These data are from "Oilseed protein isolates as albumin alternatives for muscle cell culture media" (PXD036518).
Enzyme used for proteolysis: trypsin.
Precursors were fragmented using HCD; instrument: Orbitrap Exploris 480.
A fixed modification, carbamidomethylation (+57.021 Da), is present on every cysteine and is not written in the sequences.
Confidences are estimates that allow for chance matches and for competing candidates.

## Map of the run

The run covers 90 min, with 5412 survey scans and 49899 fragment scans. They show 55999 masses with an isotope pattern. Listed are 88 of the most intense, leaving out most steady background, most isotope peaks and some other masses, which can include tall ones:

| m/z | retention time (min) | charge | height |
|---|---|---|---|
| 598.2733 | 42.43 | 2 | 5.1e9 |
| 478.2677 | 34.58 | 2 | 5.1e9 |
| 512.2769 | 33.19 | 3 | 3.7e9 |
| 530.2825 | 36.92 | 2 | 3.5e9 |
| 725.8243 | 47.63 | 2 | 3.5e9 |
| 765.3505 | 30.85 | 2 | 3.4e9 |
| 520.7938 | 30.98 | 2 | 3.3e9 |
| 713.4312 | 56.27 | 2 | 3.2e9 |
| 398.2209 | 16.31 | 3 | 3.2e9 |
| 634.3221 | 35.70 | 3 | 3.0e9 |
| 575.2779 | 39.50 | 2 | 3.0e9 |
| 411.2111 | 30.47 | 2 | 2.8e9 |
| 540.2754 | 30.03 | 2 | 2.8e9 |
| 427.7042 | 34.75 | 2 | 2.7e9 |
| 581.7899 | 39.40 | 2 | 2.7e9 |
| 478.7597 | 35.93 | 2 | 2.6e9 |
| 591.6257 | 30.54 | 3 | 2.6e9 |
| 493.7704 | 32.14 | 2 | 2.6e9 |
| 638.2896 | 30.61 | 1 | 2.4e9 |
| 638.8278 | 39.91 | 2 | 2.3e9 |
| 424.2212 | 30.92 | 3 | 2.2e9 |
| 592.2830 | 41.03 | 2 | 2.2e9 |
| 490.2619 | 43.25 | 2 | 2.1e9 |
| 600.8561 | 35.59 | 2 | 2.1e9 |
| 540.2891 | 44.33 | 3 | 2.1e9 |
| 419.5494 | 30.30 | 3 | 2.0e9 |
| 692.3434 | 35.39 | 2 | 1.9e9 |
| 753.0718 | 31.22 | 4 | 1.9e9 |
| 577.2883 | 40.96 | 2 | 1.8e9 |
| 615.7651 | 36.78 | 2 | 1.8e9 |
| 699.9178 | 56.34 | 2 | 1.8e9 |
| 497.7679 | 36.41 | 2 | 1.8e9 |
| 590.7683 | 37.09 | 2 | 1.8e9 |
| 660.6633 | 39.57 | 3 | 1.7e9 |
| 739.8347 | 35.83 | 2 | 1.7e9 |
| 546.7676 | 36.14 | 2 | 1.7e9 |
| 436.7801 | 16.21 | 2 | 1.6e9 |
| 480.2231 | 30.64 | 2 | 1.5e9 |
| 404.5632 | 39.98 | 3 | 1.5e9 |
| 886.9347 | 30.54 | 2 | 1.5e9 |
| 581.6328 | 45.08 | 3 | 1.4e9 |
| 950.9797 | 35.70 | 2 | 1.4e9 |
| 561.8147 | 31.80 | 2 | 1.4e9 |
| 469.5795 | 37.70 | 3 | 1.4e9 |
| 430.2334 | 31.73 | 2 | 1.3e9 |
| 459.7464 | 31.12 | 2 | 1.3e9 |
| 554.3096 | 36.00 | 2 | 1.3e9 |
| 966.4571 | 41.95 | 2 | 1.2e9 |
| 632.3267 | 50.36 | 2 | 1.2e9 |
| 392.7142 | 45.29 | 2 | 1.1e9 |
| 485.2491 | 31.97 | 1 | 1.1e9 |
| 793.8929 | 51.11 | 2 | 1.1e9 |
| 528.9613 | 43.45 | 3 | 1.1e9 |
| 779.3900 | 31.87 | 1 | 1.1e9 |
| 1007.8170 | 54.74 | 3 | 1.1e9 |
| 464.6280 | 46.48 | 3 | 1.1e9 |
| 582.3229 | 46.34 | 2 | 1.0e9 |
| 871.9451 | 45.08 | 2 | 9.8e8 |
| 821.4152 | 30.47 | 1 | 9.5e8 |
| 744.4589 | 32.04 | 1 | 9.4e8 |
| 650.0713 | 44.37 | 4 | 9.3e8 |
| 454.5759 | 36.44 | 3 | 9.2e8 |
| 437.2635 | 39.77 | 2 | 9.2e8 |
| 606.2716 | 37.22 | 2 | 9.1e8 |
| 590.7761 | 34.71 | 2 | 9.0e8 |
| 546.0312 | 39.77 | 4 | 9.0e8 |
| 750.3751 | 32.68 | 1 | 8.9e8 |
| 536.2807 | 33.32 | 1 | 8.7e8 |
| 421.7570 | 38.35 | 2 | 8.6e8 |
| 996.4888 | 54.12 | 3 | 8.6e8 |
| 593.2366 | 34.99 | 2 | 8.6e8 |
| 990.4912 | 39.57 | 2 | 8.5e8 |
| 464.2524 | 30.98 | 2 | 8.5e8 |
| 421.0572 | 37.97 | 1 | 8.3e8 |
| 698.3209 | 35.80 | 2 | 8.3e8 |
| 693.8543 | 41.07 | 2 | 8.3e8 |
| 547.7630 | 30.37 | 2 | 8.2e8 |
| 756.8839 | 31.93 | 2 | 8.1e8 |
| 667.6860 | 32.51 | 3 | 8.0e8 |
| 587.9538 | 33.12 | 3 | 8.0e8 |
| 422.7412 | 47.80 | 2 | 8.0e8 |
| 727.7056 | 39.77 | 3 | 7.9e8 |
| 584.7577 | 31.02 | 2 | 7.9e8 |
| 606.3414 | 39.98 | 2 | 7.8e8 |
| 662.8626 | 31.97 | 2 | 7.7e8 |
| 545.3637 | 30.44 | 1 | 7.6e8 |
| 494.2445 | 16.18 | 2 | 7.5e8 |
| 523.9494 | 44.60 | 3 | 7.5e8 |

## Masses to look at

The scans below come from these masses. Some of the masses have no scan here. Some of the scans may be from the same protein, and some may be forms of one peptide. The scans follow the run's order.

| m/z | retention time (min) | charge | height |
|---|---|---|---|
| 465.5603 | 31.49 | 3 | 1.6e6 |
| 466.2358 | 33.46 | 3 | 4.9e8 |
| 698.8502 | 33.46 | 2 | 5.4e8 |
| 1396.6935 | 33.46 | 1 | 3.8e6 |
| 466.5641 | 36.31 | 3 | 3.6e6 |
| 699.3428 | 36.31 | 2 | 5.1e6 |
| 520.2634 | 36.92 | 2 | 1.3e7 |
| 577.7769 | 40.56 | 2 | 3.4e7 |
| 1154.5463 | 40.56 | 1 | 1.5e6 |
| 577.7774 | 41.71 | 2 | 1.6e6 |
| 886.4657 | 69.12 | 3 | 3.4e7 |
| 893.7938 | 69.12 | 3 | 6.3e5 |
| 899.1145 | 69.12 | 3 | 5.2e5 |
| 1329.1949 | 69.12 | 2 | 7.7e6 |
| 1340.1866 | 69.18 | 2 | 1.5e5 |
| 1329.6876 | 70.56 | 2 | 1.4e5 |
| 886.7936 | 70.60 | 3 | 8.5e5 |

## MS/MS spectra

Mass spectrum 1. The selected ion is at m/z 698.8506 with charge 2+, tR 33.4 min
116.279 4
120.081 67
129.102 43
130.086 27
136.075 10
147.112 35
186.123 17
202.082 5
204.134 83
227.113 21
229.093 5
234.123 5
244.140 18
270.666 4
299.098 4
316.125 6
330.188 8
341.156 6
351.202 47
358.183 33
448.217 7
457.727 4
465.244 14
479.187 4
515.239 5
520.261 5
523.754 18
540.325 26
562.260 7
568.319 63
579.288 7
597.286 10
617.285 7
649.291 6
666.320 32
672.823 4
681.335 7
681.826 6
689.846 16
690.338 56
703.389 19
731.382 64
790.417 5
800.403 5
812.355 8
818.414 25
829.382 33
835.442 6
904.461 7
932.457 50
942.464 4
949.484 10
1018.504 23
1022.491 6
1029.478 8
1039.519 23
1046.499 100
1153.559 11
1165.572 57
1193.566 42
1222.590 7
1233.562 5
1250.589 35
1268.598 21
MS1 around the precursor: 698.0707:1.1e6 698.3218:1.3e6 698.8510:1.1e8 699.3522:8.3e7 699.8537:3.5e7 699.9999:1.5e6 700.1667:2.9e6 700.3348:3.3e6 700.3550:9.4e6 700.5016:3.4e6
Labelled peaks: [(1046.499, "b(9)"), (204.134, "y(2)"), (120.081, "immonium F"), (731.382, "b(6)"), (568.319, "b(5)"), (1165.572, "a(10)"), (690.338, "prec-NH3^2"), (932.457, "b(8)"), (351.202, "y(3)"), (129.102, "y(1)-H2O"), (1193.566, "b(10)"), (147.112, "y(1)"), (1250.589, "b(11)"), (358.183, "b(3)"), (829.382, "y(7)"), (666.320, "y(6)"), (130.086, "y(1)-NH3"), (540.325, "a(5)"), (818.414, "b(7)"), (1039.519, "y(9)"), (1018.504, "a(9)"), (227.113, "b(2)-NH3"), (703.389, "a(6)"), (244.140, "b(2)"), (523.754, "b(9)^2"), (186.123, "y(2)-H2O"), (689.846, "prec-H2O^2"), (465.244, "y(4)"), (1153.559, "y(10)"), (597.286, "b(10)^2"), (136.075, "immonium Y"), (1029.478, "b(9)-NH3"), (812.355, "y(7)-NH3"), (330.188, "a(3)"), (1222.590, "a(11)"), (904.461, "a(8)"), (579.288, "y(5)"), (617.285, "b(11)-NH3^2"), (448.217, "y(4)-NH3"), (562.260, "y(5)-NH3"), (649.291, "y(6)-NH3"), (341.156, "b(3)-NH3"), (1022.491, "y(9)-NH3"), (316.125, "internal SNN"), (790.417, "a(7)"), (202.082, "internal SN"), (229.093, "internal NN"), (800.403, "b(7)-H2O"), (515.239, "b(9)-NH3^2"), (1233.562, "b(11)-NH3"), (520.261, "y(9)^2"), (479.187, "internal YSNN"), (942.464, "y(8)"), (457.727, "b(8)-H2O^2")]
Peptide: SRNPIYSNNFGK
Est. probability: 99%

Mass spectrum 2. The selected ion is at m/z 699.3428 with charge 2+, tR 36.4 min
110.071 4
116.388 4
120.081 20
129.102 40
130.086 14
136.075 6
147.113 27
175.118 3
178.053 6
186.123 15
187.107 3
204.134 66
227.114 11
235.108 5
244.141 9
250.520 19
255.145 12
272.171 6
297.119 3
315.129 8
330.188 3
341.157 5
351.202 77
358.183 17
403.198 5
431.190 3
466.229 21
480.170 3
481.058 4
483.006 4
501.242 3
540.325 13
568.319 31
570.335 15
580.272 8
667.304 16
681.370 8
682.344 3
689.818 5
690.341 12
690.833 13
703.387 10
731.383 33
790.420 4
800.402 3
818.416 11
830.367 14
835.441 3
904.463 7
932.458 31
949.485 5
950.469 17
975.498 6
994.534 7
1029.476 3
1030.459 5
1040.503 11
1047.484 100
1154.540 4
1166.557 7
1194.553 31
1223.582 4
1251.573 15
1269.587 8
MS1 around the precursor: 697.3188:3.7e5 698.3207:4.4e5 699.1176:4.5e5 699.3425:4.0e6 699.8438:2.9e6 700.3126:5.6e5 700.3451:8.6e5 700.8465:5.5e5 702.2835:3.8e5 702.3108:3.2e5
Compared with scan 1, this peptide measures about 0.98 Da heavier. Shared peaks include scan 1's b(3), b(5), b(6), b(7), b(8), y(1), y(2) and y(3). Moved by the same mass: scan 1's b(9) to 1047.484, b(10) to 1194.553, b(11) to 1251.573, y(4) to 466.229, y(5) to 580.272.
Labelled peaks: [(1047.484, "b(9)"), (351.202, "y(3)"), (204.134, "y(2)"), (129.102, "y(1)-H2O"), (731.383, "b(6)"), (1194.553, "b(10)"), (932.458, "b(8)"), (568.319, "b(5)"), (147.113, "y(1)"), (466.229, "y(4)"), (120.081, "immonium F"), (358.183, "b(3)"), (667.304, "y(6)"), (186.123, "y(2)-H2O"), (1251.573, "b(11)"), (830.367, "y(7)"), (130.086, "y(1)-NH3"), (540.325, "a(5)"), (690.833, "prec-NH3^2"), (690.341, "prec-H2O^2"), (818.416, "b(7)"), (227.114, "b(2)-NH3"), (1040.503, "y(9)"), (703.387, "a(6)"), (244.141, "b(2)"), (580.272, "y(5)"), (904.463, "a(8)"), (1166.557, "a(10)"), (136.075, "immonium Y"), (1030.459, "b(9)-NH3"), (341.157, "b(3)-NH3"), (1154.540, "y(10)"), (790.420, "a(7)"), (1223.582, "a(11)"), (330.188, "a(3)"), (1029.476, "b(9)-H2O"), (187.107, "y(2)-NH3"), (800.402, "b(7)-H2O"), (480.170, "internal YSNN[Deamidated]")]
Peptide: SRNPIYSNN[Deamidated]FGK
Est. probability: 99%

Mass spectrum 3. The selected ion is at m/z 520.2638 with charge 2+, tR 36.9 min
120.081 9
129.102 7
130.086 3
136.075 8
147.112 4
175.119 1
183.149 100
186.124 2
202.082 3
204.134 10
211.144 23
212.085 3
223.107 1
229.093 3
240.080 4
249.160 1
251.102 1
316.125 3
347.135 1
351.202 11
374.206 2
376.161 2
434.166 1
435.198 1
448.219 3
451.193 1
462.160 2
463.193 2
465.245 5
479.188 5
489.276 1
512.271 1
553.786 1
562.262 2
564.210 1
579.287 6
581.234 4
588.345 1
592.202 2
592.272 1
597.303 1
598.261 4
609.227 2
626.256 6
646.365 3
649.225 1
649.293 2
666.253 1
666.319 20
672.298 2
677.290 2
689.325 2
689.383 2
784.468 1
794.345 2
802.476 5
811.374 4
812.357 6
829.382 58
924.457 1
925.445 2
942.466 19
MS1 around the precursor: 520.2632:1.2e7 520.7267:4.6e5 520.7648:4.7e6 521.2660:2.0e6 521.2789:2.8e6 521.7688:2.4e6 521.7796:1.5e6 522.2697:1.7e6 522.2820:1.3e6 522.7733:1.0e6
Compared with scan 1, this peptide measures about 357.17 Da lighter. The peaks in common include that scan's y(1), y(2), y(3), y(4), y(5), y(6), y(7) and y(8). Moved by the same mass: scan 1's b(5) to 211.144 (b(2) here), b(6) to 374.206 (b(3) here), b(9) to 689.325 (b(6) here).
Labelled peaks: [(183.149, "a(2)"), (829.382, "y(7)"), (211.144, "b(2)"), (666.319, "y(6)"), (942.466, "y(8)"), (351.202, "y(3)"), (204.134, "y(2)"), (120.081, "immonium F"), (136.075, "immonium Y"), (129.102, "y(1)-H2O"), (812.357, "y(7)-NH3"), (579.287, "y(5)"), (465.245, "y(4)"), (479.188, "internal YSNN"), (147.112, "y(1)"), (811.374, "y(7)-H2O"), (316.125, "internal SNN"), (130.086, "y(1)-NH3"), (229.093, "internal NN"), (448.219, "y(4)-NH3"), (202.082, "internal SN"), (562.262, "y(5)-NH3"), (463.193, "internal SNNF"), (374.206, "b(3)"), (649.293, "y(6)-NH3"), (925.445, "y(8)-NH3"), (186.124, "y(2)-H2O"), (689.325, "b(6)"), (672.298, "b(6)-NH3"), (376.161, "internal NNF"), (924.457, "y(8)-H2O"), (251.102, "internal YS"), (223.107, "internal YS-CO")]
Peptide: PIYSNNFGK
Est. probability: 99%

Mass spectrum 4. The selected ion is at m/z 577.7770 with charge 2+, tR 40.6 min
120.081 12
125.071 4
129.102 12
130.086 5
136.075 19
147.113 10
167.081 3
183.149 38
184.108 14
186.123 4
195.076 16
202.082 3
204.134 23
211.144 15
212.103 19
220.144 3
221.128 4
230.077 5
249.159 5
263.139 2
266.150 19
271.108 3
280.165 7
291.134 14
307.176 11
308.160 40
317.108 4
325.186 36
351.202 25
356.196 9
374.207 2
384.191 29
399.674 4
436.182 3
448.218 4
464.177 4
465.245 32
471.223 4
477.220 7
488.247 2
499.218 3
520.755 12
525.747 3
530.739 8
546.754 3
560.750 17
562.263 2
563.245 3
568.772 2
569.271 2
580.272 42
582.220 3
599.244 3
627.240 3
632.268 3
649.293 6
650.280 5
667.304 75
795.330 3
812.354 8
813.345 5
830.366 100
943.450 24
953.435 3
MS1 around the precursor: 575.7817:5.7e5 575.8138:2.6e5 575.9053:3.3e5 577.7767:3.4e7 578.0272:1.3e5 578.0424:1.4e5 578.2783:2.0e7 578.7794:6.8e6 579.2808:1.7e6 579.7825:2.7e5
Against scan 2, the neutral mass is about 243.13 Da lighter. Recurring here: scan 2's y(1), y(2), y(3), y(5), y(6) and y(7). Shifted by that mass: scan 2's b(5) to 325.186 (b(3) here), b(6) to 488.247 (b(4) here).
Labelled peaks: [(830.366, "y(7)"), (667.304, "y(6)"), (580.272, "y(5)"), (308.160, "b(3)-NH3"), (183.149, "internal PI-CO"), (325.186, "b(3)"), (465.245, "y(4)"), (351.202, "y(3)"), (943.450, "y(8)"), (204.134, "y(2)"), (136.075, "immonium Y"), (212.103, "b(2)"), (195.076, "b(2)-NH3"), (211.144, "internal PI"), (184.108, "a(2)"), (129.102, "y(1)-H2O"), (520.755, "y(9)^2"), (120.081, "immonium F"), (307.176, "b(3)-H2O"), (147.113, "y(1)"), (812.354, "y(7)-H2O"), (649.293, "y(6)-H2O"), (130.086, "y(1)-NH3"), (813.345, "y(7)-NH3"), (650.280, "y(6)-NH3"), (230.077, "internal N[Deamidated]N"), (317.108, "internal SN[Deamidated]N"), (186.123, "y(2)-H2O"), (448.218, "y(4)-NH3"), (464.177, "internal SN[Deamidated]NF"), (471.223, "b(4)-NH3"), (563.245, "y(5)-NH3"), (202.082, "internal N[Deamidated]N-CO"), (569.271, "prec-H2O^2+i"), (568.772, "prec-H2O^2"), (488.247, "b(4)"), (374.207, "internal PIY")]
Peptide: NPIYSN[Deamidated]NFGK
Est. probability: 95%

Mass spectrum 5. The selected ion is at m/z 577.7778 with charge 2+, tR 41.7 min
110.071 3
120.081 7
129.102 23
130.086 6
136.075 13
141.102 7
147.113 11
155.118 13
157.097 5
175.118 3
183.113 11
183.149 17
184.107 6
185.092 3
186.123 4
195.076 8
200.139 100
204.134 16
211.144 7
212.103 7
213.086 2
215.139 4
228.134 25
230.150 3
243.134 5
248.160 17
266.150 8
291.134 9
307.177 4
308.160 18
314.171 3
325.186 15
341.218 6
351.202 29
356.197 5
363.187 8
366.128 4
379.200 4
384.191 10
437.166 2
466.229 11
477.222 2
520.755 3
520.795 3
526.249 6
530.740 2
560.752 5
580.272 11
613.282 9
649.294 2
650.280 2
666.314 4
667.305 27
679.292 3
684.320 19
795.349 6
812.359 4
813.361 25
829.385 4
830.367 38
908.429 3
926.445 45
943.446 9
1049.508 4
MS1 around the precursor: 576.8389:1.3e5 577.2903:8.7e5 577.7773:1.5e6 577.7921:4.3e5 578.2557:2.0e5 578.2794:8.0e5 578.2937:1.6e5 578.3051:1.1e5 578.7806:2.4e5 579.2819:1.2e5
The same precursor as scan 4. A modification may sit on another residue here, which would move the fragments between the two sites. The peaks in common include that scan's y(1), y(2), y(3), y(5), y(6), y(7), y(8) and y(9)^2.
Labelled peaks: [(830.367, "y(7)"), (351.202, "y(3)"), (667.305, "y(6)"), (129.102, "y(1)-H2O"), (308.160, "b(3)-NH3"), (204.134, "y(2)"), (325.186, "b(3)"), (136.075, "immonium Y"), (147.113, "y(1)"), (580.272, "y(5)"), (466.229, "y(4)"), (943.446, "y(8)"), (195.076, "b(2)-NH3"), (212.103, "b(2)"), (120.081, "immonium F"), (184.107, "a(2)"), (130.086, "y(1)-NH3"), (307.177, "b(3)-H2O"), (812.359, "y(7)-H2O"), (186.123, "y(2)-H2O"), (520.755, "y(9)^2"), (649.294, "y(6)-H2O"), (650.280, "y(6)-NH3")]
Peptide: NPIYSNN[Deamidated]FGK
Est. probability: 98%

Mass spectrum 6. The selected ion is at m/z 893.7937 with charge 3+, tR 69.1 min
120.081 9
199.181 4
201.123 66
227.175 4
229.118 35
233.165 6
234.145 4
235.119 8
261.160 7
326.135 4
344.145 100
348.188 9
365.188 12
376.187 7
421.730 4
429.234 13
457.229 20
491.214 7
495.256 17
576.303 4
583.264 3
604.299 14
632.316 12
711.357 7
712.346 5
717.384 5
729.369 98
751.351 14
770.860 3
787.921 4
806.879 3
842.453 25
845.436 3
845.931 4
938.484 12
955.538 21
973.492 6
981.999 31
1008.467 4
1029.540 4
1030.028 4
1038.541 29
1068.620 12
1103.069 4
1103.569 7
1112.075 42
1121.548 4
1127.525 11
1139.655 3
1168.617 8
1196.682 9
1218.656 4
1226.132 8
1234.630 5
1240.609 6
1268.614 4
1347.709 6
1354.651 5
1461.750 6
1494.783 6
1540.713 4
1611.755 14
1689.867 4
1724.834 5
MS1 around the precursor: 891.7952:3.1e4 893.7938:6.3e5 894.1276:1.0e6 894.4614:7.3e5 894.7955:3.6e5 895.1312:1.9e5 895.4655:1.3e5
Labelled peaks: [(344.145, "b(3)"), (729.369, "y(6)"), (201.123, "a(2)"), (1112.075, "y(20)^2"), (229.118, "b(2)"), (981.999, "y(18)^2"), (1038.541, "y(19)^2"), (842.453, "y(7)"), (955.538, "y(8)"), (457.229, "b(4)"), (495.256, "y(4)"), (1611.755, "b(15)"), (604.299, "b(5)"), (429.234, "a(4)"), (938.484, "y(17)^2"), (365.188, "y(6)^2"), (632.316, "y(5)"), (1068.620, "y(9)"), (1127.525, "b(10)"), (1196.682, "y(11)"), (120.081, "immonium F"), (348.188, "y(3)"), (235.119, "internal PH"), (1226.132, "y(22)^2"), (1168.617, "y(21)^2"), (1103.569, "y(20)-NH3^2"), (261.160, "internal IF"), (376.187, "internal DIF"), (711.357, "y(6)-H2O"), (1240.609, "b(11)"), (233.165, "internal IF-CO"), (973.492, "y(18)-NH3^2"), (712.346, "y(6)-NH3"), (1724.834, "b(16)"), (1354.651, "b(12)"), (717.384, "b(6)"), (845.931, "y(15)^2+i"), (1030.028, "y(19)-NH3^2"), (227.175, "internal LL"), (1103.069, "y(20)-H2O^2"), (421.730, "y(7)^2"), (1540.713, "b(14)"), (1689.867, "y(15)"), (199.181, "internal LL-CO"), (576.303, "a(5)"), (1029.540, "y(19)-H2O^2"), (234.145, "y(2)"), (326.135, "b(3)-H2O"), (1139.655, "y(10)"), (845.436, "y(15)^2"), (583.264, "internal PHFNS")]
Peptide: DLDIFLSSVDINEGALLLPHFNSK with a sodium ion in place of a proton (+21.982 Da); the site is not settled
Est. probability: 90%

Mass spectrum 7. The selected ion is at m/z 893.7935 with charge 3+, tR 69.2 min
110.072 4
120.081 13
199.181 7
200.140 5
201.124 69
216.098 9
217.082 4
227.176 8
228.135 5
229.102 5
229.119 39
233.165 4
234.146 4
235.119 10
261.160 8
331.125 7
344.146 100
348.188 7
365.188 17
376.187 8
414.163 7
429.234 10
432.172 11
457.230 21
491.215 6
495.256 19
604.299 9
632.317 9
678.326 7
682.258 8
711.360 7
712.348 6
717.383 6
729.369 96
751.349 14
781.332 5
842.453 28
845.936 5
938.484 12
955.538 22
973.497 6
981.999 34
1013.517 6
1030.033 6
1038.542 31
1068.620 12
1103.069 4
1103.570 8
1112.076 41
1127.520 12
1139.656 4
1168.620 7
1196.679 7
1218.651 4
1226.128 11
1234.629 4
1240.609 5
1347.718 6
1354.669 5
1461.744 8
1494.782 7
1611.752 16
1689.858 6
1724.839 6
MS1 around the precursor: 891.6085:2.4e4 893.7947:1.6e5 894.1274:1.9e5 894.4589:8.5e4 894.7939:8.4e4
Labelled peaks: none
Peptide: unidentified

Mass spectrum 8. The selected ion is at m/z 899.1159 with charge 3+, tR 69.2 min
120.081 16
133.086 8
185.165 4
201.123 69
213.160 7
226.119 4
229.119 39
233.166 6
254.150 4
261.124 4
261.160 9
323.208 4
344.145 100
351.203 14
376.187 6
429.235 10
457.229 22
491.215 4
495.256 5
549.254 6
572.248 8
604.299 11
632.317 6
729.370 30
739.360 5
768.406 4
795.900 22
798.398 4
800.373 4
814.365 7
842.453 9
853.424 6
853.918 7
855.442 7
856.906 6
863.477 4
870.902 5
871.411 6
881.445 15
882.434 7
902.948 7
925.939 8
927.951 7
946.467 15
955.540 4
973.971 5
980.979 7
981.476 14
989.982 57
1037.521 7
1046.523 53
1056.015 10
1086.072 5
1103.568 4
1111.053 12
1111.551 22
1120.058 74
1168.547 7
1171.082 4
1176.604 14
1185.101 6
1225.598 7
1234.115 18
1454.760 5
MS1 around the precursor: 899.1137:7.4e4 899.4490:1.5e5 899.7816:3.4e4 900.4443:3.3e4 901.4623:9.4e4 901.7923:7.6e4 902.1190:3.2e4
Compared with scan 6, the neutral mass is about 15.97 Da heavier. Recurring here: scan 6's b(3), b(4), b(5), y(4), y(5), y(6), y(7) and y(8). Shifted by that mass, divided by the ion's charge: that scan's y(15)^2 to 853.424, y(17)^2 to 946.467, y(18)^2 to 989.982, y(19)^2 to 1046.523, y(20)^2 to 1120.058.
Labelled peaks: [(344.145, "b(3)"), (1120.058, "y(20)^2"), (201.123, "a(2)"), (989.982, "y(18)^2"), (1046.523, "y(19)^2"), (229.119, "b(2)"), (729.370, "y(6)"), (795.900, "y(14)^2"), (457.229, "b(4)"), (1111.551, "y(20)-NH3^2"), (1234.115, "y(22)^2"), (120.081, "immonium F"), (946.467, "y(17)^2"), (981.476, "y(18)-NH3^2"), (1176.604, "y(21)^2"), (1111.053, "y(20)-H2O^2"), (604.299, "b(5)"), (429.235, "a(4)"), (261.160, "internal IF"), (842.453, "y(7)"), (1225.598, "y(22)-NH3^2"), (1037.521, "y(19)-H2O^2"), (853.918, "y(15)^2+i"), (980.979, "y(18)-H2O^2"), (902.948, "y(16)^2"), (632.317, "y(5)"), (233.166, "internal IF-CO"), (376.187, "internal DIF"), (853.424, "y(15)^2"), (495.256, "y(4)"), (739.360, "y(13)^2"), (955.540, "y(8)")]
Peptide: DLDIFLSSVDINEGALLLPHFNSK and a potassium ion in place of a proton (+37.956 Da), position not fixed by the fragments
Est. probability: 90%

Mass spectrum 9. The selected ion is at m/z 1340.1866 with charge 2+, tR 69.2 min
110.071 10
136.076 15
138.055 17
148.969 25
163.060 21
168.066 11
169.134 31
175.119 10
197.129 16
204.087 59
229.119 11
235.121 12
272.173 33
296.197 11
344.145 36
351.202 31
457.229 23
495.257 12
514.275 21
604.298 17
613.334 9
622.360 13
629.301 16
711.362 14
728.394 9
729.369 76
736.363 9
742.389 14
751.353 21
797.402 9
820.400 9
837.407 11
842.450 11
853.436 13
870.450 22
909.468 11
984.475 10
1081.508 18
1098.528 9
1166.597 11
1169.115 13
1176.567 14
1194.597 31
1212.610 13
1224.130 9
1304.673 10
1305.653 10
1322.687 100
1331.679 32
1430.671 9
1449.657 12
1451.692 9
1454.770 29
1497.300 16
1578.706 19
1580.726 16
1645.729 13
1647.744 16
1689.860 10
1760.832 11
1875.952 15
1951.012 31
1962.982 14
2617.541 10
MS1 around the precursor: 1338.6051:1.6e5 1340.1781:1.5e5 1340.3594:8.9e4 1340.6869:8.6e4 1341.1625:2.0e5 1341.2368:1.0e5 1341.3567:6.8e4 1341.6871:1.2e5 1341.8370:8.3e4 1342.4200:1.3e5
Labelled peaks: [(729.369, "y(6)"), (344.145, "b(3)"), (1331.679, "prec-NH3^2"), (1951.012, "b(18)"), (457.229, "b(4)"), (604.298, "b(5)"), (1875.952, "y(17)"), (711.362, "y(6)-H2O"), (1962.982, "y(18)"), (495.257, "y(4)"), (842.450, "y(7)"), (1166.597, "b(21)^2"), (229.119, "b(2)"), (1689.860, "y(15)"), (110.071, "immonium H")]
Peptide: DLDIFLSSVDINEGALLLPHFNSK + a sodium ion in place of a proton (+21.982 Da) (site open)
Est. probability: 40%

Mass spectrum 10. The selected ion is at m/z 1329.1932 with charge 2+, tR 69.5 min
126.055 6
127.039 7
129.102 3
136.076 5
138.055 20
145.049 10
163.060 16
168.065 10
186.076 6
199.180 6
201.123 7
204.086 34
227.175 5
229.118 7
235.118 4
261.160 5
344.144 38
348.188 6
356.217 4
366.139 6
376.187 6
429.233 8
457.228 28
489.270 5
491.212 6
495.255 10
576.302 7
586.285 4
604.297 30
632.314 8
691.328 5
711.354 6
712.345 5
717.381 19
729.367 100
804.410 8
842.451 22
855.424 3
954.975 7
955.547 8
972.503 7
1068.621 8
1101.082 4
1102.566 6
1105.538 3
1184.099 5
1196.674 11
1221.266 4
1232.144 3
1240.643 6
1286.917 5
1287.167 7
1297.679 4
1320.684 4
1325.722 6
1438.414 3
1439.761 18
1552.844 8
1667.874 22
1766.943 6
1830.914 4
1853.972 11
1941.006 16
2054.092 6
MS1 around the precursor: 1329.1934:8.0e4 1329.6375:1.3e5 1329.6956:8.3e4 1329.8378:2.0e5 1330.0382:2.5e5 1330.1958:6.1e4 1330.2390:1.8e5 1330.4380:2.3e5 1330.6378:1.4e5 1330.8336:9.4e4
Against scan 6, the neutral mass is about 21.99 Da lighter. The peaks in common include scan 6's b(6), y(3), y(4), y(5), y(6), y(7), y(9) and y(11). Shifted by that mass, divided by the ion's charge: that scan's b(10) to 1105.538, y(15) to 1667.874, y(20)^2 to 1101.082.
Labelled peaks: [(729.367, "y(6)"), (344.144, "b(3)"), (604.297, "b(5)"), (457.228, "b(4)"), (1667.874, "y(15)"), (842.451, "y(7)"), (717.381, "b(6)"), (1439.761, "y(13)"), (1941.006, "y(18)"), (1196.674, "y(11)"), (1853.972, "y(17)"), (495.255, "y(4)"), (1552.844, "y(14)"), (1068.621, "y(9)"), (429.233, "a(4)"), (804.410, "b(7)"), (632.314, "y(5)"), (229.118, "b(2)"), (972.503, "b(9)-H2O"), (576.302, "a(5)"), (201.123, "a(2)"), (199.180, "internal LL-CO"), (1766.943, "y(16)"), (376.187, "internal DIF"), (348.188, "y(3)"), (2054.092, "y(19)"), (711.354, "y(6)-H2O"), (1325.722, "y(12)"), (489.270, "internal LDIF"), (261.160, "internal IF"), (712.345, "y(6)-NH3"), (227.175, "internal LL"), (1320.684, "prec-NH3^2"), (1101.082, "y(20)^2"), (235.118, "internal PH"), (586.285, "b(5)-H2O"), (1105.538, "b(10)"), (129.102, "y(1)-H2O")]
Peptide: DLDIFLSSVDINEGALLLPHFNSK
Est. probability: 99%

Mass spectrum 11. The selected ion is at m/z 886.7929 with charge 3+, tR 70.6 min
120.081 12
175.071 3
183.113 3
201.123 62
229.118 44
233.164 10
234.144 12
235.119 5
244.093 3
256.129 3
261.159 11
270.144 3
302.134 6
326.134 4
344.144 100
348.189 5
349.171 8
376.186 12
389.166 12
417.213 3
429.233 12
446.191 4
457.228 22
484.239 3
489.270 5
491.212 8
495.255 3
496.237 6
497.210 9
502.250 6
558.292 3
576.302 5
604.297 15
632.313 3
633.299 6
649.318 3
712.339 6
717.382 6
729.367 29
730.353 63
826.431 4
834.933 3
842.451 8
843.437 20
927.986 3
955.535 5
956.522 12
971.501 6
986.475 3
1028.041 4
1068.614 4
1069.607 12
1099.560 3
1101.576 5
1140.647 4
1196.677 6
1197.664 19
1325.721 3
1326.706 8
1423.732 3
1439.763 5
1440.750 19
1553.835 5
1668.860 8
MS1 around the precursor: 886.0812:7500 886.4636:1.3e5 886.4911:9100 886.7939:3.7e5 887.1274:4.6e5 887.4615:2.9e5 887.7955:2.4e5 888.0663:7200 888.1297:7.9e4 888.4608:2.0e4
Against scan 10, the neutral mass is about 0.99 Da heavier. Recurring here: that scan's b(2), b(3), b(4), b(5) and b(6). Moved by the same mass: scan 10's y(3) to 349.171, y(4) to 496.237, y(5) to 633.299, y(6) to 730.353, y(7) to 843.437.
Labelled peaks: [(344.144, "b(3)"), (730.353, "y(6)"), (201.123, "a(2)"), (229.118, "b(2)"), (457.228, "b(4)"), (843.437, "y(7)"), (1440.750, "y(13)"), (1197.664, "y(11)"), (604.297, "b(5)"), (956.522, "y(8)"), (376.186, "internal DIF"), (429.233, "a(4)"), (120.081, "immonium F"), (1069.607, "y(9)"), (234.144, "y(2)"), (389.166, "internal SSVD"), (261.159, "internal IF"), (233.164, "internal IF-CO"), (1668.860, "y(15)"), (349.171, "y(3)"), (1326.706, "y(12)"), (712.339, "y(6)-H2O"), (971.501, "y(18)^2"), (717.382, "b(6)"), (633.299, "y(5)"), (302.134, "internal SVD"), (496.237, "y(4)"), (576.302, "a(5)"), (235.119, "internal PH"), (489.270, "internal LDIF"), (1553.835, "y(14)"), (1101.576, "y(20)^2"), (1028.041, "y(19)^2"), (1140.647, "y(10)"), (326.134, "b(3)-H2O"), (175.071, "internal SS"), (244.093, "internal NE"), (1423.732, "y(13)-NH3"), (927.986, "y(17)^2"), (834.933, "y(15)^2")]
Peptide: DLDIFLSSVDINEGALLLPHFN[Deamidated]SK
Est. probability: 90%

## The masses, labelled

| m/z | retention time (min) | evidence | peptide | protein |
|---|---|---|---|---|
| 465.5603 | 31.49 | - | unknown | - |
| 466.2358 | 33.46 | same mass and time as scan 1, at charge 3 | SRNPIYSNNFGK | CG-4 |
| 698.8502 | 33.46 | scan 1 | SRNPIYSNNFGK | CG-4 |
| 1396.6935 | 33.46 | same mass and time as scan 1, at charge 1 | SRNPIYSNNFGK | CG-4 |
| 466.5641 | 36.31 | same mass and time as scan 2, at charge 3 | SRNPIYSNN[Deamidated]FGK | CG-4 |
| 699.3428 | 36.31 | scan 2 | SRNPIYSNN[Deamidated]FGK | CG-4 |
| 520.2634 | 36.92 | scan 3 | PIYSNNFGK | CG-4 |
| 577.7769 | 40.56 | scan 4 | NPIYSN[Deamidated]NFGK | CG-4 |
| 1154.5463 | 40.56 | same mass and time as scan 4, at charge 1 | NPIYSN[Deamidated]NFGK | CG-4 |
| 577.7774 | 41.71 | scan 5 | NPIYSNN[Deamidated]FGK | CG-4 |
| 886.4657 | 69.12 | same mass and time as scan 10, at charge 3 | DLDIFLSSVDINEGALLLPHFNSK | CG-4 |
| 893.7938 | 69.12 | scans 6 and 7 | DLDIFLSSVDINEGALLLPHFNSK, carrying a sodium ion in place of a proton (+21.982 Da) at an undetermined site | CG-4 |
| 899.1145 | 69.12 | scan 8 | DLDIFLSSVDINEGALLLPHFNSK plus a potassium ion in place of a proton (+37.956 Da), site not determined | CG-4 |
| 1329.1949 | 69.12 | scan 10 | DLDIFLSSVDINEGALLLPHFNSK | CG-4 |
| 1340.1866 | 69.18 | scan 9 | DLDIFLSSVDINEGALLLPHFNSK, carrying a sodium ion in place of a proton (+21.982 Da) at an undetermined site (only a guess) | CG-4, if the peptide is right |
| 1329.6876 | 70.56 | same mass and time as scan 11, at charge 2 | DLDIFLSSVDINEGALLLPHFN[Deamidated]SK | CG-4 |
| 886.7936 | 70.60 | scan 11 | DLDIFLSSVDINEGALLLPHFN[Deamidated]SK | CG-4 |

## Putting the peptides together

- Scans 1, 2, 3, 4, 5, 6, 8, 10 and 11: 4 peptides of Beta-conglycinin beta subunit 2 (CG-4, F7J077). These scans cover residues 244-255 and 269-292 of its 439 residues. Scan 9 may belong here too.